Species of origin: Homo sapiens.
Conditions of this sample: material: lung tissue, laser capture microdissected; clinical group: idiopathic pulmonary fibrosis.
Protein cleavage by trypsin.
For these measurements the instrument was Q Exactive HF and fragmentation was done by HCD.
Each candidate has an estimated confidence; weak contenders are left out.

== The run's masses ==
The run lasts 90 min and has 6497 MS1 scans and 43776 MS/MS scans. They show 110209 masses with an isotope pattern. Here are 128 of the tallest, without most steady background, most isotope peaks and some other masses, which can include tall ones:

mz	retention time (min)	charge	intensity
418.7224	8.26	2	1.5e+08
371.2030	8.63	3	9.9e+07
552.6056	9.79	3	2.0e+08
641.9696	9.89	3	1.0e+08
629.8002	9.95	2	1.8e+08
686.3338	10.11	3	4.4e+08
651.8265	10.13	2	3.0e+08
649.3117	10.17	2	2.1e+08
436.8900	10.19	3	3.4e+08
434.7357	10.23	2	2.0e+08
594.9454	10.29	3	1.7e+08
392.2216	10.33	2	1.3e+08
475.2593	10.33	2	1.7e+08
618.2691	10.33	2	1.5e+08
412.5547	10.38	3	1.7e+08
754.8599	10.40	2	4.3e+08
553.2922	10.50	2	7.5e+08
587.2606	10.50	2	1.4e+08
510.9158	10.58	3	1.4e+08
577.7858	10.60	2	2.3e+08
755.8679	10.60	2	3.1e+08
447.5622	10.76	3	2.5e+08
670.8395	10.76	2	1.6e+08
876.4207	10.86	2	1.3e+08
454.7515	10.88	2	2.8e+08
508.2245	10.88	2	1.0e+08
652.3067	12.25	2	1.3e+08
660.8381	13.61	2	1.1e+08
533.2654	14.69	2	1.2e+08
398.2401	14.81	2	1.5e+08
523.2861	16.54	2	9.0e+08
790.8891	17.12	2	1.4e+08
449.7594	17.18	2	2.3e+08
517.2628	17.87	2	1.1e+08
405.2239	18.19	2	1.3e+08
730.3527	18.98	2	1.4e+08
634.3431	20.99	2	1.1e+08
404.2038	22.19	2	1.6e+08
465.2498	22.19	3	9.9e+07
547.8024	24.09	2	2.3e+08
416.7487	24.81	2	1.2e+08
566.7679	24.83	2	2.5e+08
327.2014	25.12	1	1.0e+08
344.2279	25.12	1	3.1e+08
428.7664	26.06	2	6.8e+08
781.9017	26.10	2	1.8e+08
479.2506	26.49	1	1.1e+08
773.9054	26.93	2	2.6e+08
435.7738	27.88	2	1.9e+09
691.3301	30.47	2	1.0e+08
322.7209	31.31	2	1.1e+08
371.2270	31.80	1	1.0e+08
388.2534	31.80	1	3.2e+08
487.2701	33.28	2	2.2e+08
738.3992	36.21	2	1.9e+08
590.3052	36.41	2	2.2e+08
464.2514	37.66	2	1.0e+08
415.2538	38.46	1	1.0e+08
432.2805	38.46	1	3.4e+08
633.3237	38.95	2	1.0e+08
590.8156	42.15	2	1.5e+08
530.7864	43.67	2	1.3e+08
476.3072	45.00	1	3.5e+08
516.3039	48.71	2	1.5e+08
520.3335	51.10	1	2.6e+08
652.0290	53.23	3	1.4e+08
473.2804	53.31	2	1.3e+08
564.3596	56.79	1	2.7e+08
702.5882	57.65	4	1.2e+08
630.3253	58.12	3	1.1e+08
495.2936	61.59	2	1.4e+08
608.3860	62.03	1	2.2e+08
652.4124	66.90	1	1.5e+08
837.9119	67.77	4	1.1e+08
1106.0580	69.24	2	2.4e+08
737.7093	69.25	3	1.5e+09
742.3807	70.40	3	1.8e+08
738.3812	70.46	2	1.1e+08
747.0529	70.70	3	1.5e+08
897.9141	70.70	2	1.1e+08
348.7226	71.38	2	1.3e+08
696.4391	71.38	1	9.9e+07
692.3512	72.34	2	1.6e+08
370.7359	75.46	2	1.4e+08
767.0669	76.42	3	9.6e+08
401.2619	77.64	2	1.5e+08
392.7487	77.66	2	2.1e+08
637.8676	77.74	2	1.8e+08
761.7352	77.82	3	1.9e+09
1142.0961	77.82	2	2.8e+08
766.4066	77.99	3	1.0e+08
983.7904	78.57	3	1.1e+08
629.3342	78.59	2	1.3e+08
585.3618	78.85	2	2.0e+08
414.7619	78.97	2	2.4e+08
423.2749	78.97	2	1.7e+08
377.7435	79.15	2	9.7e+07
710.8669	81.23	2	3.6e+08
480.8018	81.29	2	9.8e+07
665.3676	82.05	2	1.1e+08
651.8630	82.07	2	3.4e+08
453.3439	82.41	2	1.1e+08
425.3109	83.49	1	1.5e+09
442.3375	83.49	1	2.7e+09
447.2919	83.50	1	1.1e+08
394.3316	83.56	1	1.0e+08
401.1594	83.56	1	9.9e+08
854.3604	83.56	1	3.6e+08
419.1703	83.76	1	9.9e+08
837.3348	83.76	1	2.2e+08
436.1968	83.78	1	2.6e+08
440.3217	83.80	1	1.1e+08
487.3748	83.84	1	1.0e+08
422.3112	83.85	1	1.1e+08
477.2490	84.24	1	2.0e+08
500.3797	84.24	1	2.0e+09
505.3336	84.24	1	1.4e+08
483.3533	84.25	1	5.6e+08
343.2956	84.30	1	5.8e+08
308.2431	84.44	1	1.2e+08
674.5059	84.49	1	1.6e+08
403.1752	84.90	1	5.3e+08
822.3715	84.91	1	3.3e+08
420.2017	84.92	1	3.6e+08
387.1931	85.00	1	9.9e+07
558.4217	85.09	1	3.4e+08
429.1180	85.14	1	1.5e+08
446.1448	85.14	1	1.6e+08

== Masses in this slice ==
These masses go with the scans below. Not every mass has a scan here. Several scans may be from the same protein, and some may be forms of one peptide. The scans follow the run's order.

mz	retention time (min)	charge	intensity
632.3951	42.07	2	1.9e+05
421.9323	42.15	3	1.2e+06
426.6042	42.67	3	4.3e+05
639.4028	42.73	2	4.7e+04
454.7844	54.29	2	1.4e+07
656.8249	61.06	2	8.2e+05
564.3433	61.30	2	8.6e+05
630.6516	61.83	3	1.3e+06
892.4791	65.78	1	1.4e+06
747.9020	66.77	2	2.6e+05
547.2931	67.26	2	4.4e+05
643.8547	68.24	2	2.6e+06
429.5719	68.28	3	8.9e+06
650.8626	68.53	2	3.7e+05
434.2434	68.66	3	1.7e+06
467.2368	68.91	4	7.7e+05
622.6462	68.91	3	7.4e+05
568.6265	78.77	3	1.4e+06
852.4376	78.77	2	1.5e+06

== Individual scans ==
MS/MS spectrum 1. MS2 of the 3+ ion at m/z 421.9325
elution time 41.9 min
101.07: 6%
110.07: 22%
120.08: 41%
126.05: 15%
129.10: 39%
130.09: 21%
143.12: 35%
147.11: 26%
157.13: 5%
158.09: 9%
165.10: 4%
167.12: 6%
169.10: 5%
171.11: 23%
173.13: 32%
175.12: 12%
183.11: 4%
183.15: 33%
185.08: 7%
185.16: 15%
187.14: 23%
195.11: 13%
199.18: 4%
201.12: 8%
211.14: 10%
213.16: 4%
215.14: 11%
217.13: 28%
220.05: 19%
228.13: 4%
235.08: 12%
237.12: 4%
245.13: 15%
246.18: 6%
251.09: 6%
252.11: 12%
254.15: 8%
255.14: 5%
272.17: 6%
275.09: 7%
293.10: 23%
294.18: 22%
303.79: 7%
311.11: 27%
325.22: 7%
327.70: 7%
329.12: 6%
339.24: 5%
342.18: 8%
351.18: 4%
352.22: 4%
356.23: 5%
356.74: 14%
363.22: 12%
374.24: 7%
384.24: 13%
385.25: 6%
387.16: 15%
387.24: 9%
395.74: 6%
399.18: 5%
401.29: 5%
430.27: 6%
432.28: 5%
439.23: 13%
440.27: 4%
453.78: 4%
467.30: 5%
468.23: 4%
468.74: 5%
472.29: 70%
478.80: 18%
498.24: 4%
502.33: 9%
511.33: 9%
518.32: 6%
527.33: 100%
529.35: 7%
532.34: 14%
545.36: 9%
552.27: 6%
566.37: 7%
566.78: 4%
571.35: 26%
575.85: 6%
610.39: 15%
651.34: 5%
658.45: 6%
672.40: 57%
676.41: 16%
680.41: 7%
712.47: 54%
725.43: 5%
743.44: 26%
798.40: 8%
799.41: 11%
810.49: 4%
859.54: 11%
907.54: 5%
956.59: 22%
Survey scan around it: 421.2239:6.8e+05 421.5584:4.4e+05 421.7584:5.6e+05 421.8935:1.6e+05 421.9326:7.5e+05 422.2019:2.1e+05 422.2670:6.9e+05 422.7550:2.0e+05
Assigned peaks: y1 = 147.11 | y2 = 246.18 | y3 = 374.24 | y4 = 502.33 | y6 = 712.47 | y6++ = 356.74 | y7 = 859.54 | y7++ = 430.27 | y8 = 956.59 | y8++ = 478.80 | y9++ = 527.33 | y10++ = 575.85 | y10+++ = 384.24 | b2 = 211.14 | y1-H2O = 129.10 | y1-NH3 = 130.09 | y3-H2O = 356.23 | b4-H2O = 387.24 | a2 = 183.15 | internal-PLK = 339.24 | internal-PPF = 342.18 | internal-PPPF = 439.23 | internal-PLKQ = 467.30 | internal-PLKQV = 566.37 | internal-PPFPLK = 680.41 | imm Q = 101.07 | imm F = 120.08
Assignment: LPPPFPLKQVK
Certainty: firm, 99%
Source protein: Tryptase beta-2 (TPSB2, P20231) (or a close relative)

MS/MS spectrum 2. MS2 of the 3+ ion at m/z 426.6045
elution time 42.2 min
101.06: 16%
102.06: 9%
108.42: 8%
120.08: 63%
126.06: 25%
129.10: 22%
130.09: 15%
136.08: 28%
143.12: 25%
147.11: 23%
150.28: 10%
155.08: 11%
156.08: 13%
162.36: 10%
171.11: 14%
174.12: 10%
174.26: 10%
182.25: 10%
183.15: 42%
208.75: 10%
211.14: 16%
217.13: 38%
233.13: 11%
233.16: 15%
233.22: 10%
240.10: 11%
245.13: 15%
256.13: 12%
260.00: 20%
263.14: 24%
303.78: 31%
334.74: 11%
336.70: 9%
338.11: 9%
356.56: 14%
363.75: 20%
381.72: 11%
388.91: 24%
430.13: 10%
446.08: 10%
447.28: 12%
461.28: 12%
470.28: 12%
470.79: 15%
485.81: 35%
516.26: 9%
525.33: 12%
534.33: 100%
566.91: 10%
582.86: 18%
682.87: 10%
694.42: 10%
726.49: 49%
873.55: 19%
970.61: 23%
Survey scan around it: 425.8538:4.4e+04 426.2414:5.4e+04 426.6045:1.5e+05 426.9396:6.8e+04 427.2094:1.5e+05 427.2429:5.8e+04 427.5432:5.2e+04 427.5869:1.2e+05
Relative to scan 1, this peptide measures about 14.02 Da heavier. The peaks in common include that scan's b2 and y1. Shifted by that mass, divided by the ion's charge: that scan's y6 to 726.49, y6++ to 363.75, y7 to 873.55, y8 to 970.61, y8++ to 485.81.
Assigned peaks: y1 = 147.11 | y6 = 726.49 | y6++ = 363.75 | y7 = 873.55 | y8 = 970.61 | y8++ = 485.81 | y9++ = 534.33 | y9+++ = 356.56 | y10++ = 582.86 | y10+++ = 388.91 | b2 = 211.14 | y1-H2O = 129.10 | y1-NH3 = 130.09 | a2 = 183.15 | internal-PF-CO = 217.13 | internal-PF = 245.13 | internal-PPFPLK[+14.0157] = 694.42 | imm F = 120.08
Assignment: LPPPFPLK[+14.0157]QVK
Certainty: good, 85%
Competing matches: anything else - speculative, 15%
Source protein: Tryptase beta-2 (TPSB2, P20231) (or a close relative)

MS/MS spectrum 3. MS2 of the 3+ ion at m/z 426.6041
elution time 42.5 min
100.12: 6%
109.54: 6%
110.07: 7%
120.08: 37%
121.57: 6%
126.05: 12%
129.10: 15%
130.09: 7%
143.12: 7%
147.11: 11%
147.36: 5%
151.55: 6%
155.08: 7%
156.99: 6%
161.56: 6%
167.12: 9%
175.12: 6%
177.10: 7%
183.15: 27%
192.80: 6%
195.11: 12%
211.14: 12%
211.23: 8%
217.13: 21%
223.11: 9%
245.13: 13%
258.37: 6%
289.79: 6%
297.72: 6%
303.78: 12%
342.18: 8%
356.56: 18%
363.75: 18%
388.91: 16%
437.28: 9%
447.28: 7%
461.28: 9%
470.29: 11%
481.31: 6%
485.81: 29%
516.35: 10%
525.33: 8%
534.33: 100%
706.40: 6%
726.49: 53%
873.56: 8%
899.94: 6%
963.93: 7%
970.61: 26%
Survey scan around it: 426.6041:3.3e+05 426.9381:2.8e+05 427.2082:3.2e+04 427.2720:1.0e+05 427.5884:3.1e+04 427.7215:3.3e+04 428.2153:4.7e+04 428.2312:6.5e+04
The same precursor as scan 2 and at about the same time. The peaks in common include scan 2's y6, y6++, y7, y8, y8++, y9++, y9+++ and y10+++.
Assigned peaks: y1 = 147.11 | y4 = 516.35 | y6 = 726.49 | y6++ = 363.75 | y7 = 873.56 | y7++ = 437.28 | y8 = 970.61 | y8++ = 485.81 | y9++ = 534.33 | y9+++ = 356.56 | y10+++ = 388.91 | b2 = 211.14 | y1-H2O = 129.10 | y1-NH3 = 130.09 | a2 = 183.15 | internal-PP-CO = 167.12 | internal-PP = 195.11 | internal-PF-CO = 217.13 | internal-PF = 245.13 | internal-PPF = 342.18 | internal-PLK[+14.0157]Q = 481.31 | imm F = 120.08
Assignment: LPPPFPLK[+14.0157]QVK
Certainty: good, 85%
Competing matches: anything else - speculative, 15%
Source protein: Tryptase beta-2 (TPSB2, P20231) (or a close relative)

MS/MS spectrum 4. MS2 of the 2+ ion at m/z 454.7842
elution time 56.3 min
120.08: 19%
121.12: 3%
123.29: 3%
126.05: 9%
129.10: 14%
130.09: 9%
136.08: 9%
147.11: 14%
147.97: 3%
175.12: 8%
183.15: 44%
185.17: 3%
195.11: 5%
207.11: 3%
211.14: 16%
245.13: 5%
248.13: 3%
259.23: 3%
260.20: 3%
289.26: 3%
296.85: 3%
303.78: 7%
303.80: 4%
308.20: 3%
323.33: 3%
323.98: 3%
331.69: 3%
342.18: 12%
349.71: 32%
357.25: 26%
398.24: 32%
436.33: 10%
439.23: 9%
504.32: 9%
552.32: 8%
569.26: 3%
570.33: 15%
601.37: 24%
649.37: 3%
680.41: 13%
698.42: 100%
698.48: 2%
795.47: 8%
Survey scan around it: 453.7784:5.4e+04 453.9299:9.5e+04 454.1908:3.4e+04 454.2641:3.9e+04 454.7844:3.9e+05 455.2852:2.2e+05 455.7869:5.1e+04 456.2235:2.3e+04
Compared with scan 1, the neutral mass is about 355.22 Da lighter. Shared peaks include that scan's b2 and y1. Shifted by that mass, divided by the ion's charge: scan 1's y6 to 357.25 (y3 here), y7 to 504.32 (y4 here), y8 to 601.37 (y5 here), y9++ to 349.71 (y6++ here), y10++ to 398.24 (y7++ here).
Assigned peaks: y1 = 147.11 | y2 = 260.20 | y3 = 357.25 | y4 = 504.32 | y5 = 601.37 | y6 = 698.42 | y6++ = 349.71 | y7 = 795.47 | y7++ = 398.24 | b2 = 211.14 | b3 = 308.20 | b5 = 552.32 | b6 = 649.37 | y1-H2O = 129.10 | y1-NH3 = 130.09 | a2 = 183.15 | internal-PP = 195.11 | internal-PF = 245.13 | internal-PPF = 342.18 | internal-PPPF = 439.23 | imm F = 120.08
Assignment: LPPPFPLK
Certainty: firm, 99%
Source protein: Tryptase beta-2 (TPSB2, P20231) (or a close relative)

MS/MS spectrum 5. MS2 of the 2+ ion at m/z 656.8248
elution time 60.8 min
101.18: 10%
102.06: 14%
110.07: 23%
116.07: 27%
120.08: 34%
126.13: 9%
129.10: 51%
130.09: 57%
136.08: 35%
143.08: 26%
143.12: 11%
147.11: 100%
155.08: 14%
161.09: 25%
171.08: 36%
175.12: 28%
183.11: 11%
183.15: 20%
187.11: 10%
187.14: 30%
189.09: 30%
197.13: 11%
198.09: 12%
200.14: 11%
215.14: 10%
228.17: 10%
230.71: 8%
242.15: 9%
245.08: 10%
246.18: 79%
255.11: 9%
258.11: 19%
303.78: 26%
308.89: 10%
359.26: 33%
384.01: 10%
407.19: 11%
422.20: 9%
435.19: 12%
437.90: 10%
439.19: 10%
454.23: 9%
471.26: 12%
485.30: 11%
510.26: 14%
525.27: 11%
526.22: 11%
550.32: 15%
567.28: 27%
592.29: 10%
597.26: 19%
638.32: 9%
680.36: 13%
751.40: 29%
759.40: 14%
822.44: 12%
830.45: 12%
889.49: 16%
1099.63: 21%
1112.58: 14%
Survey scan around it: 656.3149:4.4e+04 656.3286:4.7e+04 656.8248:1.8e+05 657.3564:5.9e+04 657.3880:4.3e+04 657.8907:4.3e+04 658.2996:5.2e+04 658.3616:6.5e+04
Assigned peaks: none made
Assignment: unassigned

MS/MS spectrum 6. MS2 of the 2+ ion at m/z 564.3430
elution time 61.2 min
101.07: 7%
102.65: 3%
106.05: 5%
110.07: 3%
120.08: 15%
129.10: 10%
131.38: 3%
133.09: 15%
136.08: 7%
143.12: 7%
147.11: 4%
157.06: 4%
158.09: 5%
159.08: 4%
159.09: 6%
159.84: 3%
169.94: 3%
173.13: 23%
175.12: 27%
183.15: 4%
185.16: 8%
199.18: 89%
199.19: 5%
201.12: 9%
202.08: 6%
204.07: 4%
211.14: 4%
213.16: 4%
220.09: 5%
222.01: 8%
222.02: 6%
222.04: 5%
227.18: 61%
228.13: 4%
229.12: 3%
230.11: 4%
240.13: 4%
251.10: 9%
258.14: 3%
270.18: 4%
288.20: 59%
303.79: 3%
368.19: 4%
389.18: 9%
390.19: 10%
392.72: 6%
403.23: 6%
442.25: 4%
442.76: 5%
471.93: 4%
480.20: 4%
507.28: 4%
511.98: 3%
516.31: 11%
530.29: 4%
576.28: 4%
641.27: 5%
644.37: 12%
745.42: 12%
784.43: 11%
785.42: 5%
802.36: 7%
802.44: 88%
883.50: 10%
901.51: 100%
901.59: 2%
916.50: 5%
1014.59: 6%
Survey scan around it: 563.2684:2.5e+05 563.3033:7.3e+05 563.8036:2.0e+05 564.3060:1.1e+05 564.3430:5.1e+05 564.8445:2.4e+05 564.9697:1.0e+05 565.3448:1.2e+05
Assigned peaks: y1 = 175.12 | y2 = 288.20 | y3 = 403.23 | y7 = 901.51 | y8 = 1014.59 | b2 = 227.18 | y1-NH3 = 158.09 | y7-H2O = 883.50 | y7-H2O++ = 442.25 | a2 = 199.18 | internal-DI-CO = 201.12 | internal-DI = 229.12 | imm Q = 101.07
Assignment: LLKQLEDIR
Certainty: good, 90%
Source protein: E3 ubiquitin-protein ligase TRIM45 (TRIM45, Q9H8W5)

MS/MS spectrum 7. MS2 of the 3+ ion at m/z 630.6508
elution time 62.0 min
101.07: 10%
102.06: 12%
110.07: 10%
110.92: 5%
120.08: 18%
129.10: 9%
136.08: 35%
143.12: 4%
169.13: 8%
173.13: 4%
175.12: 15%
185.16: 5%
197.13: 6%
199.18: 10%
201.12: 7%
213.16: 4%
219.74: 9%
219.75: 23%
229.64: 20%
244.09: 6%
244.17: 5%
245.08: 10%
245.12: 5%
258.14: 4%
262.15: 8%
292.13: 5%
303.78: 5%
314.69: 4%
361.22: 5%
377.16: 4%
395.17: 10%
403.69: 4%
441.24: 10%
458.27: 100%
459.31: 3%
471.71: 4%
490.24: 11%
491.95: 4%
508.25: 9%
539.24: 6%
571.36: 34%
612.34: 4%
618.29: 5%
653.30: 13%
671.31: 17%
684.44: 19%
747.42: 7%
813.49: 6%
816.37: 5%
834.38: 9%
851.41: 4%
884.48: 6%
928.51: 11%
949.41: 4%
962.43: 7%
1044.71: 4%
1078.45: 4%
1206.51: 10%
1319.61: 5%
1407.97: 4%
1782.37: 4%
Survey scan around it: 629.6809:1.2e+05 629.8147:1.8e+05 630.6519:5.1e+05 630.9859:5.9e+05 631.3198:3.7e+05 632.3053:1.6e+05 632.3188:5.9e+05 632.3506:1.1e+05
Assigned peaks: y1 = 175.12 | y2 = 262.15 | y3 = 361.22 | y4 = 458.27 | y4++ = 229.64 | y5 = 571.36 | y6 = 684.44 | y7 = 813.49 | y8 = 928.51 | b3 = 395.17 | b4 = 508.25 | b5 = 671.31 | b6 = 834.38 | b7 = 962.43 | b8++ = 539.24 | b9 = 1206.51 | y2-NH3 = 245.12 | y4-NH3 = 441.24 | b3-H2O = 377.16 | b4-H2O = 490.24 | b5-H2O = 653.30 | b6-H2O = 816.37 | a1 = 102.06 | internal-PV-CO = 169.13 | internal-PV = 197.13 | internal-QD = 244.09 | internal-DQ[+0.9840] = 245.08 | internal-YQ = 292.13 | imm Q = 101.07 | imm H = 110.07 | imm Y = 136.08
Assignment: EQHLYYQDQ[+0.9840]LLPVSR
Certainty: firm, 99%
Source protein: Tryptase beta-2 (TPSB2, P20231) (or a close relative)

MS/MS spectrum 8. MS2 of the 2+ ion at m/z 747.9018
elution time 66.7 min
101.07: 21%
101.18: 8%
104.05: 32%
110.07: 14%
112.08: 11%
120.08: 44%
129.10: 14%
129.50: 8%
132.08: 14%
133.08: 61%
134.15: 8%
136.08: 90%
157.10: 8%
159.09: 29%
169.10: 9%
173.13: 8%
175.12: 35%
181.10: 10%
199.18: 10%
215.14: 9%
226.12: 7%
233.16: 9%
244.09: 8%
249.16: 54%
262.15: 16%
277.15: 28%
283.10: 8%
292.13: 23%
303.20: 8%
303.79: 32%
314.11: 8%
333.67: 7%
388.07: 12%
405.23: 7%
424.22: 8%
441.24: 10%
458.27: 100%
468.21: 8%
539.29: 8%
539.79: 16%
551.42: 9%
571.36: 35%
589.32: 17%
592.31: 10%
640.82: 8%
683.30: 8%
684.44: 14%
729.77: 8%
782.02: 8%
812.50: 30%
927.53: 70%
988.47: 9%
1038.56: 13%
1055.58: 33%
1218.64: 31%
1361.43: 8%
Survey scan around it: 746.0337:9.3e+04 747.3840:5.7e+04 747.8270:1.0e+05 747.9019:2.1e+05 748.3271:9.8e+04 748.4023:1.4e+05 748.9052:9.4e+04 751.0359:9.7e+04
Relative to scan 7, this peptide measures about 395.14 Da lighter. The peaks in common include that scan's y1, y2, y4, y5 and y6.
Assigned peaks: y1 = 175.12 | y2 = 262.15 | y4 = 458.27 | y5 = 571.36 | y6 = 684.44 | y7 = 812.50 | y8 = 927.53 | y9 = 1055.58 | y10 = 1218.64 | b2 = 277.15 | b5 = 683.30 | y4-NH3 = 441.24 | y9-NH3 = 1038.56 | a2 = 249.16 | internal-QD = 244.09 | internal-YQ = 292.13 | imm Q = 101.07 | imm Y = 136.08
Assignment: LYYQDQLLPVSR
Certainty: firm, 99%
Source protein: Tryptase beta-2 (TPSB2, P20231) (or a close relative)

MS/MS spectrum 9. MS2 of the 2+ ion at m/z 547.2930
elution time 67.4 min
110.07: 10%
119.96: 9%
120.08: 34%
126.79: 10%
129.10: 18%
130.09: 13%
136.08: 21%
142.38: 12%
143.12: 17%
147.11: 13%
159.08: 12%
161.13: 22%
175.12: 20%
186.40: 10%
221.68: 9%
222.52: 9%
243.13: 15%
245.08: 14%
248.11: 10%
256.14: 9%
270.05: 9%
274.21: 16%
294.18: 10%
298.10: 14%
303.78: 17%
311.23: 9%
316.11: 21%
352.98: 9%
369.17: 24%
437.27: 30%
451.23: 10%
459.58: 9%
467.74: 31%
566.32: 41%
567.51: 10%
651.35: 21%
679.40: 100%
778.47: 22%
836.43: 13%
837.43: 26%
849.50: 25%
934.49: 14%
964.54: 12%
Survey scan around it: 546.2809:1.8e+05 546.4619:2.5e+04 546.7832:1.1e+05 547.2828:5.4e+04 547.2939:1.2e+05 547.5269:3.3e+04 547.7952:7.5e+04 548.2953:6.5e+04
Assigned peaks: none made
Assignment: unassigned

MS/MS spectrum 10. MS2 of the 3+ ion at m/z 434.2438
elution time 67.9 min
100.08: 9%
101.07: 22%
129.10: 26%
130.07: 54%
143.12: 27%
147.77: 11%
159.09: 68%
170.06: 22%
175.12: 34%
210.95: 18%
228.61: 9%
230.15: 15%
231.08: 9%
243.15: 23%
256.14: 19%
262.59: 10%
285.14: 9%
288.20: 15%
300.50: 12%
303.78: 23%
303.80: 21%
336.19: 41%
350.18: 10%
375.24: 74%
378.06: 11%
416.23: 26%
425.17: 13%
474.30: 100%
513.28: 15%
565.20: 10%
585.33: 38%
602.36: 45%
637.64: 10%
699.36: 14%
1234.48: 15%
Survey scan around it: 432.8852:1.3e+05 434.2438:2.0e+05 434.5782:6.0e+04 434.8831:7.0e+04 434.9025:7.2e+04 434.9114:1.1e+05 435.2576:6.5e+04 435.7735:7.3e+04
Assigned peaks: y1 = 175.12 | y2 = 288.20 | y3 = 375.24 | y4 = 474.30 | y5 = 602.36 | b2 = 230.15 | b3 = 416.23 | b4 = 513.28 | b5 = 699.36 | b5++ = 350.18 | y5-NH3 = 585.33 | imm Q = 101.07 | imm W = 159.09
Assignment: SK[+14.0157]WPWQVSLR
Certainty: good, 90%
Source protein: Tryptase beta-2 (TPSB2, P20231) (or a close relative)

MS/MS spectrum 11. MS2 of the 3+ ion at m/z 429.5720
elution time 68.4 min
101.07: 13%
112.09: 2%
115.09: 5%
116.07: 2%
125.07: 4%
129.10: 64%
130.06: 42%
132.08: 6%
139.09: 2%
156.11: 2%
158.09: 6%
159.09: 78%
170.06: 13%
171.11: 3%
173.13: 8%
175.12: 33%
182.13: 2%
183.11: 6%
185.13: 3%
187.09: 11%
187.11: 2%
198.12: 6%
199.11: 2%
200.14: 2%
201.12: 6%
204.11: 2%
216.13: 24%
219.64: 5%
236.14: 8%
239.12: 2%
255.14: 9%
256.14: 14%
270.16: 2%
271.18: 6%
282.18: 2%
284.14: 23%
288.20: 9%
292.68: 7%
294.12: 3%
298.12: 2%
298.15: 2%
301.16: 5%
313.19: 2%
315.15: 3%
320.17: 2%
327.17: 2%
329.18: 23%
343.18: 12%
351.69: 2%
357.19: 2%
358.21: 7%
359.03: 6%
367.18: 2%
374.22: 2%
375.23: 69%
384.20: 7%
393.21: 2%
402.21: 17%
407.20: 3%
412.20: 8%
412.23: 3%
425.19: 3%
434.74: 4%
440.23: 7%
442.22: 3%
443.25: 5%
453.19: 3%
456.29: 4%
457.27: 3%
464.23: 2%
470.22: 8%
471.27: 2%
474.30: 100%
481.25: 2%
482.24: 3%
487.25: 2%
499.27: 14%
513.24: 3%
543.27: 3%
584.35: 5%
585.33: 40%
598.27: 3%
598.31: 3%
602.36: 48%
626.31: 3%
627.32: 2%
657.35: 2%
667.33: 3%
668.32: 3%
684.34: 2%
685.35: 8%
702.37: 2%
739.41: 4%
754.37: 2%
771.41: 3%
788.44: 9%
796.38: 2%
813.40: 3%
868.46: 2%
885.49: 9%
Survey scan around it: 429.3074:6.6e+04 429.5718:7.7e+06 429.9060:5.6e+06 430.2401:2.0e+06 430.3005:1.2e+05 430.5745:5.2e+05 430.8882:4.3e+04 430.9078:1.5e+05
Against scan 10, this peptide measures about 14.02 Da lighter. Recurring here: scan 10's y1, y2, y3, y4 and y5. Moved by the same mass, divided by the ion's charge: scan 10's b2 to 216.13, b3 to 402.21, b4 to 499.27, b5 to 685.35, b5++ to 343.18.
Assigned peaks: y1 = 175.12 | y2 = 288.20 | y3 = 375.23 | y4 = 474.30 | y5 = 602.36 | y6 = 788.44 | y7 = 885.49 | y7++ = 443.25 | b2 = 216.13 | b3 = 402.21 | b4 = 499.27 | b5 = 685.35 | b5++ = 343.18 | b6 = 813.40 | b6++ = 407.20 | y1-NH3 = 158.09 | y2-NH3 = 271.18 | y3-NH3 = 358.21 | y4-H2O = 456.29 | y4-NH3 = 457.27 | y5-H2O = 584.35 | y5-NH3 = 585.33 | y5-H2O++ = 292.68 | y6-NH3 = 771.41 | y7-NH3 = 868.46 | y7-NH3++ = 434.74 | b2-H2O = 198.12 | b2-NH3 = 199.11 | b3-H2O = 384.20 | b4-H2O = 481.25 | b4-NH3 = 482.24 | b5-H2O = 667.33 | b5-NH3 = 668.32 | b6-NH3 = 796.38 | a3 = 374.22 | a4 = 471.27 | a5 = 657.35 | internal-SL-CO = 173.13 | internal-SL-H2O = 183.11 | internal-VS = 187.11 | internal-SL = 201.12 | internal-WP-CO = 256.14 | internal-WP = 284.14 | internal-WQ = 315.15 | internal-PWQ = 412.20 | internal-KWP = 412.23 | internal-WPW = 470.22 | internal-KWPW = 598.31 | imm Q = 101.07 | imm R-NH3 = 112.09 | imm W = 159.09
Assignment: SKWPWQVSLR
Certainty: firm, 98%
Source protein: Tryptase beta-2 (TPSB2, P20231) (or a close relative)

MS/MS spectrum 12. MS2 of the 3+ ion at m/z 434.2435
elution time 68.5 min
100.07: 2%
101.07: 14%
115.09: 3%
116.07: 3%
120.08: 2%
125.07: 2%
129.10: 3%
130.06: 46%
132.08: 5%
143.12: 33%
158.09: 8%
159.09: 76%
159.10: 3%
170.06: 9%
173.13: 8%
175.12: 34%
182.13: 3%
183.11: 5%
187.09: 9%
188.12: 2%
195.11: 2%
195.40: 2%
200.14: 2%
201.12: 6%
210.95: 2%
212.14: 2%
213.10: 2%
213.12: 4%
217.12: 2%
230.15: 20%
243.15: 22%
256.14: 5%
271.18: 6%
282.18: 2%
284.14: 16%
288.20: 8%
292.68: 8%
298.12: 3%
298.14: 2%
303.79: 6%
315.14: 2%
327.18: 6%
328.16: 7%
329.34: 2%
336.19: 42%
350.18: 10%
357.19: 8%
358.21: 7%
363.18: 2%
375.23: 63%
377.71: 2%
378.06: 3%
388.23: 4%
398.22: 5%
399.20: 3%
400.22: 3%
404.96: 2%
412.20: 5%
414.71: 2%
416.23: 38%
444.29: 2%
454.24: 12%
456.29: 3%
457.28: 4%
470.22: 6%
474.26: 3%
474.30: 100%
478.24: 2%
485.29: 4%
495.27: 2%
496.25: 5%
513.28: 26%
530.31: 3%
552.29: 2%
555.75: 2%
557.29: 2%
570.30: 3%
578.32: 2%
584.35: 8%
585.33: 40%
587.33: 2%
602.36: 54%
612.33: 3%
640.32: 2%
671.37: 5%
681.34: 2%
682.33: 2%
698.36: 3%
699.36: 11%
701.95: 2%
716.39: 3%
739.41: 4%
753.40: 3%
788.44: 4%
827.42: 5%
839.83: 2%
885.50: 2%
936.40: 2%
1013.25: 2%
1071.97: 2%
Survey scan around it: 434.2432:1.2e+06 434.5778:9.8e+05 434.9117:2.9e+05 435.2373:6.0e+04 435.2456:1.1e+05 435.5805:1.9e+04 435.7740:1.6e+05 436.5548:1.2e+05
Same precursor as scan 10. Shared peaks include scan 10's b4, b5, b5++, y1, y2, y3, y4 and y5.
Assigned peaks: y1 = 175.12 | y2 = 288.20 | y3 = 375.23 | y3++ = 188.12 | y4 = 474.30 | y5 = 602.36 | y6 = 788.44 | y7 = 885.50 | b2 = 230.15 | b3 = 416.23 | b4 = 513.28 | b5 = 699.36 | b5++ = 350.18 | b6 = 827.42 | y1-NH3 = 158.09 | y2-NH3 = 271.18 | y3-NH3 = 358.21 | y4-H2O = 456.29 | y4-NH3 = 457.28 | y5-H2O = 584.35 | y5-NH3 = 585.33 | y5-H2O++ = 292.68 | b2-H2O = 212.14 | b2-NH3 = 213.12 | b3-H2O = 398.22 | b3-NH3 = 399.20 | b4-H2O = 495.27 | b4-NH3 = 496.25 | b5-H2O = 681.34 | b5-NH3 = 682.33 | a3 = 388.23 | a4 = 485.29 | a5 = 671.37 | internal-SL-CO = 173.13 | internal-SL-H2O = 183.11 | internal-SL = 201.12 | internal-WP-CO = 256.14 | internal-WP = 284.14 | internal-WQ = 315.14 | internal-PWQ = 412.20 | internal-WPW = 470.22 | internal-K[+14.0157]WPW = 612.33 | imm Q = 101.07 | imm W = 159.09
Assignment: SK[+14.0157]WPWQVSLR
Certainty: good, 85%
Competing matches: anything else - speculative, 15%
Source protein: Tryptase beta-2 (TPSB2, P20231) (or a close relative)

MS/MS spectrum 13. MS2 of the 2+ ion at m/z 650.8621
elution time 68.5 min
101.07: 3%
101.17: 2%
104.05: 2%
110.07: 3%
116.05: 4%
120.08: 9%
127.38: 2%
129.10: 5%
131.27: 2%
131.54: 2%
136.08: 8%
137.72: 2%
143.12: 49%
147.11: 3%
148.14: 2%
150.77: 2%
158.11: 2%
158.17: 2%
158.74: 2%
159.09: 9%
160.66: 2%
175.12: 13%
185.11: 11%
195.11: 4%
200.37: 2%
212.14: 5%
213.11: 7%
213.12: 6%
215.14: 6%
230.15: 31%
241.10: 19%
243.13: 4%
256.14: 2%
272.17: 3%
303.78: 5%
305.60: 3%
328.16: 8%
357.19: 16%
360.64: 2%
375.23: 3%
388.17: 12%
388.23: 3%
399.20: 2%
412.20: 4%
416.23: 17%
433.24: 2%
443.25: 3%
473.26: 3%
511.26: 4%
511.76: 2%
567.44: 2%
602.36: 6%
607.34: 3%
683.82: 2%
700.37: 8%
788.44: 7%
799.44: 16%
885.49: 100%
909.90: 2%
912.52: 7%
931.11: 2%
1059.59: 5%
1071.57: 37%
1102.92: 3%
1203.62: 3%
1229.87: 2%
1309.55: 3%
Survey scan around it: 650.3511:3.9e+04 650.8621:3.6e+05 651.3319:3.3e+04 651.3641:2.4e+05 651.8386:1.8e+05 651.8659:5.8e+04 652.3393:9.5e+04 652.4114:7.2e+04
The same neutral mass as scan 10, in a different charge state. The peaks in common include that scan's b2, b3, y1, y3 and y5.
Assigned peaks: y1 = 175.12 | y3 = 375.23 | y5 = 602.36 | y6 = 788.44 | y7 = 885.49 | y7++ = 443.25 | y8 = 1071.57 | y9++ = 607.34 | b2 = 230.15 | b3 = 416.23 | b2-H2O = 212.14 | b2-NH3 = 213.12 | b3-NH3 = 399.20 | a3 = 388.23 | internal-PWQ = 412.20 | internal-PWQV = 511.26 | imm Q = 101.07 | imm W = 159.09
Assignment: SK[+14.0157]WPWQVSLR
Certainty: good, 90%
Source protein: Tryptase beta-2 (TPSB2, P20231) (or a close relative)

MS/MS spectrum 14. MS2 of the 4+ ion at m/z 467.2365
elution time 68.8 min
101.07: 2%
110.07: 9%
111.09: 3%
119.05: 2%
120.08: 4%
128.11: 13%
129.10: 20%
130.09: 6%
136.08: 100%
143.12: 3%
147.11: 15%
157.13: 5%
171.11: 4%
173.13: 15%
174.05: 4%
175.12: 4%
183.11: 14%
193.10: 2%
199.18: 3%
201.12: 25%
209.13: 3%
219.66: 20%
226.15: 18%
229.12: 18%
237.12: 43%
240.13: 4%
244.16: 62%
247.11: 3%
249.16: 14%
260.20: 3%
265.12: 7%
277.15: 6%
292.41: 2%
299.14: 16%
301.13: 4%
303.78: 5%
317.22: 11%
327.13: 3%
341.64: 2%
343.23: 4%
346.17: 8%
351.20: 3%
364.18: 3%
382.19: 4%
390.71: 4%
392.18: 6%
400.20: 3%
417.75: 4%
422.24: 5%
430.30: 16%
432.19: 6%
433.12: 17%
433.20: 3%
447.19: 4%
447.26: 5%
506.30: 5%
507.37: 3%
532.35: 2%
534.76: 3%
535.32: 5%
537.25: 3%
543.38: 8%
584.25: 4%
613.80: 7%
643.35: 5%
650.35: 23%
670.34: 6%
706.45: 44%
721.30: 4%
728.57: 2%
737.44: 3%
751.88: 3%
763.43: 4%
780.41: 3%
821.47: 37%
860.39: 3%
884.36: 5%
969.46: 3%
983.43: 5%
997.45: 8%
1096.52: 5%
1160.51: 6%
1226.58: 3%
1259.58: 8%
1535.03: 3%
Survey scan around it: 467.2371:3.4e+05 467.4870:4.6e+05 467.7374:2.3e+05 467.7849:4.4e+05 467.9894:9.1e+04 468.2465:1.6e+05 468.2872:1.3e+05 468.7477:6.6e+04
Assigned peaks: y1 = 147.11 | y2 = 244.16 | y3 = 343.23 | y4 = 506.30 | y5 = 643.35 | y6 = 780.41 | y6++ = 390.71 | y7++ = 447.26 | y9 = 1226.58 | y9++ = 613.80 | y10++ = 670.34 | y11++ = 751.88 | b2 = 201.12 | b3 = 364.18 | y1-H2O = 129.10 | y1-NH3 = 130.09 | y2-H2O = 226.15 | b2-H2O = 183.11 | b3-H2O = 346.17 | a2 = 173.13 | internal-YLD = 392.18 | internal-HYV = 400.20 | internal-LDW[+31.9898] = 447.19 | internal-HHYV = 537.25 | internal-DW[+31.9898]IH = 584.25 | imm H = 110.07 | imm Y = 136.08
Assignment: VTYYLDW[+31.9898]IHHYVPK
Certainty: good, 85%
Competing matches: anything else - speculative, 15%
Source protein: Tryptase beta-2 (TPSB2, P20231) (or a close relative)

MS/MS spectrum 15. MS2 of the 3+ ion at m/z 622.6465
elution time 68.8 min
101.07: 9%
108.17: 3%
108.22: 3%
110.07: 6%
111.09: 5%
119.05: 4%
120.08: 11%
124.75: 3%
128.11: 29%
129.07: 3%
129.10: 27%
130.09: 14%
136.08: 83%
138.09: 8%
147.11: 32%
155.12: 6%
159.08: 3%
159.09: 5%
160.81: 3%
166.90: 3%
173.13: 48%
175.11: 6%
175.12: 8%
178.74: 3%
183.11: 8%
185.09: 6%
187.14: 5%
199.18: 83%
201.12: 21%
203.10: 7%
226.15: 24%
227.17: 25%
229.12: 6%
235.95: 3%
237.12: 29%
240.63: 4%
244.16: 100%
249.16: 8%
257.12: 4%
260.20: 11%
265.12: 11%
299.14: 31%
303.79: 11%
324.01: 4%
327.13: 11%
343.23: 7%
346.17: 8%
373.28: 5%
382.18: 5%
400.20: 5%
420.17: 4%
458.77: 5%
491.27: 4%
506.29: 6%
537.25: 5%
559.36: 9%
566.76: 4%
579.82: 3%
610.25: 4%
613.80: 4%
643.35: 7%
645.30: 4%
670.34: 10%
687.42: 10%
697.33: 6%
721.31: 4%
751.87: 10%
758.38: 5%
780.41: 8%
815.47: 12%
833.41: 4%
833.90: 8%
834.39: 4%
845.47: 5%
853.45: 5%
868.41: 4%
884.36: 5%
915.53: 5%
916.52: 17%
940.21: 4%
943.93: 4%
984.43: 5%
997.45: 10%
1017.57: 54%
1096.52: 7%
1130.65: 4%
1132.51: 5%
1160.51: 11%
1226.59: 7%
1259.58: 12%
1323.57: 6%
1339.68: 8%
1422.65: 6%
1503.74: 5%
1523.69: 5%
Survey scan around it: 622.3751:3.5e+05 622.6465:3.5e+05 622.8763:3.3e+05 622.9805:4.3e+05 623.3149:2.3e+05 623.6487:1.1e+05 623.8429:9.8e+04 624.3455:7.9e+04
Same neutral mass as scan 14, at another charge and at about the same time. The peaks in common include that scan's y3, y4, y5, y6, y9, y9++, y10++ and y11++.
Assigned peaks: y1 = 147.11 | y2 = 244.16 | y3 = 343.23 | y4 = 506.29 | y5 = 643.35 | y6 = 780.41 | y9 = 1226.59 | y9++ = 613.80 | y10 = 1339.68 | y10++ = 670.34 | y11++ = 751.87 | y12++ = 833.41 | b2 = 201.12 | b11 = 1523.69 | y1-H2O = 129.10 | y1-NH3 = 130.09 | y2-H2O = 226.15 | b2-H2O = 183.11 | b3-H2O = 346.17 | a2 = 173.13 | internal-HYV = 400.20 | internal-HHYV = 537.25 | internal-YLDW[+31.9898] = 610.25 | imm H = 110.07 | imm Y = 136.08 | imm W = 159.09
Assignment: VTYYLDW[+31.9898]IHHYVPK
Certainty: good, 85%
Competing matches: anything else - speculative, 15%
Source protein: Tryptase beta-2 (TPSB2, P20231) (or a close relative)

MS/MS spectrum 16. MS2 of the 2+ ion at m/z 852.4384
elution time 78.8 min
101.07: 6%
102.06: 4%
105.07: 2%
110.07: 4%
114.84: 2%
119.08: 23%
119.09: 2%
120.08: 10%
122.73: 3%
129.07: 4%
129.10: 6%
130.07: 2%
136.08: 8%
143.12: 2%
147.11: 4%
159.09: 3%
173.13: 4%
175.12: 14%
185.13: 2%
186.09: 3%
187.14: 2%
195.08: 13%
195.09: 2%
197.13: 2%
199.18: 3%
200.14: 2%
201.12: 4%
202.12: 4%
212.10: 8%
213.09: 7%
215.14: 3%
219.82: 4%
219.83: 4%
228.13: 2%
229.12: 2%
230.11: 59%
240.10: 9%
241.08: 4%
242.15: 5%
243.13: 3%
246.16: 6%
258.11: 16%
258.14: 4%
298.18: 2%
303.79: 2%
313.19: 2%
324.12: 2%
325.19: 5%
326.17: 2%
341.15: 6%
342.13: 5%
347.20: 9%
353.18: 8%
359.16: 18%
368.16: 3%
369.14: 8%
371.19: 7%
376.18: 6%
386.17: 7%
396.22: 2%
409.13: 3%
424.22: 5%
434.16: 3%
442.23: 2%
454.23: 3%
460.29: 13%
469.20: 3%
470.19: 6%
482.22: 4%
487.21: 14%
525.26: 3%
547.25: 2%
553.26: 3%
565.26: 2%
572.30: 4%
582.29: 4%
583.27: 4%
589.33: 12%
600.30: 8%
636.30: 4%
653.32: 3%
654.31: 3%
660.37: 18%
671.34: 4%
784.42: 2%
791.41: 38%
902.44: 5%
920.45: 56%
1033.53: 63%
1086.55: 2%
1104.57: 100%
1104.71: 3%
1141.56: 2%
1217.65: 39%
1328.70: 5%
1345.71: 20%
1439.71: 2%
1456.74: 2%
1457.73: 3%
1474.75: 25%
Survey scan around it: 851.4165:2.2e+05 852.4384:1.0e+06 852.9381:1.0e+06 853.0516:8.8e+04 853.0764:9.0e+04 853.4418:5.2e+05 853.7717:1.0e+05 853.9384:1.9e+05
Assigned peaks: y1 = 175.12 | y2 = 246.16 | y3 = 347.20 | y4 = 460.29 | y5 = 589.33 | y6 = 660.37 | y7 = 791.41 | y8 = 920.45 | y9 = 1033.53 | y10 = 1104.57 | y11 = 1217.65 | y12 = 1345.71 | y13 = 1474.75 | b2 = 230.11 | b3 = 359.16 | b4 = 487.21 | b5 = 600.30 | b6 = 671.34 | b7 = 784.42 | y5-NH3 = 572.30 | y8-H2O = 902.44 | y10-H2O = 1086.55 | y12-NH3 = 1328.70 | y13-H2O = 1456.74 | y13-NH3 = 1457.73 | b2-H2O = 212.10 | b2-NH3 = 213.09 | b3-H2O = 341.15 | b3-NH3 = 342.13 | b4-H2O = 469.20 | b4-NH3 = 470.19 | b5-H2O = 582.29 | b5-NH3 = 583.27 | b6-H2O = 653.32 | b6-NH3 = 654.31 | a2 = 202.12 | internal-LA = 185.13 | internal-LT-CO = 187.14 | internal-LT-H2O = 197.13 | internal-LT = 215.14 | internal-QE-H2O = 240.10 | internal-QL = 242.15 | internal-LE = 243.13 | internal-QE = 258.11 | internal-QLA = 313.19 | internal-EQL-H2O = 353.18 | internal-QEQ-H2O = 368.16 | internal-EQL = 371.19 | internal-QEQ = 386.17 | internal-EQLA = 442.23 | imm Q = 101.07 | imm E = 102.06
Assignment: TQEQLALEMAELTAR
Certainty: firm, 99%
Source protein: Moesin (MSN, P26038)

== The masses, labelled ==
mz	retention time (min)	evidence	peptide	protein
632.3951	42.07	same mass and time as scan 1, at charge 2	LPPPFPLKQVK	TPSB2 (or a close relative)
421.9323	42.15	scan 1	LPPPFPLKQVK	TPSB2 (or a close relative)
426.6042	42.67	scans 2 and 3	LPPPFPLK[+14.0157]QVK	TPSB2 (or a close relative)
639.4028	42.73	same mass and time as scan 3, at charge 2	LPPPFPLK[+14.0157]QVK	TPSB2 (or a close relative)
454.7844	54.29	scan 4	LPPPFPLK	TPSB2 (or a close relative)
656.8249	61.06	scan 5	unassigned	-
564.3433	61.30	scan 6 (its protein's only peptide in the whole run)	LLKQLEDIR	TRIM45 (rests on one peptide)
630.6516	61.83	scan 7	EQHLYYQDQ[+0.9840]LLPVSR	TPSB2 (or a close relative)
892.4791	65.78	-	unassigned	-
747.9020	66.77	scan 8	LYYQDQLLPVSR	TPSB2 (or a close relative)
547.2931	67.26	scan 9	unassigned	-
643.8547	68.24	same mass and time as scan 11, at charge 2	SKWPWQVSLR	TPSB2 (or a close relative)
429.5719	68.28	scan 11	SKWPWQVSLR	TPSB2 (or a close relative)
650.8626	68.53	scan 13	SK[+14.0157]WPWQVSLR	TPSB2 (or a close relative)
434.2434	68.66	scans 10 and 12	SK[+14.0157]WPWQVSLR	TPSB2 (or a close relative)
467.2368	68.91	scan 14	VTYYLDW[+31.9898]IHHYVPK	TPSB2 (or a close relative)
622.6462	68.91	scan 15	VTYYLDW[+31.9898]IHHYVPK	TPSB2 (or a close relative)
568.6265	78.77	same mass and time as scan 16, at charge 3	TQEQLALEMAELTAR	MSN
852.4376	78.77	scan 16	TQEQLALEMAELTAR	MSN

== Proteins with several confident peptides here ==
- Scans 1, 2, 3, 4, 7, 8, 10, 11, 12, 13, 14 and 15: 6 peptides of Tryptase beta-2 (TPSB2, P20231). These scans cover residues 40-49, 92-106, 169-179 and 260-273 of its 275 residues. Each could also come from a close relative.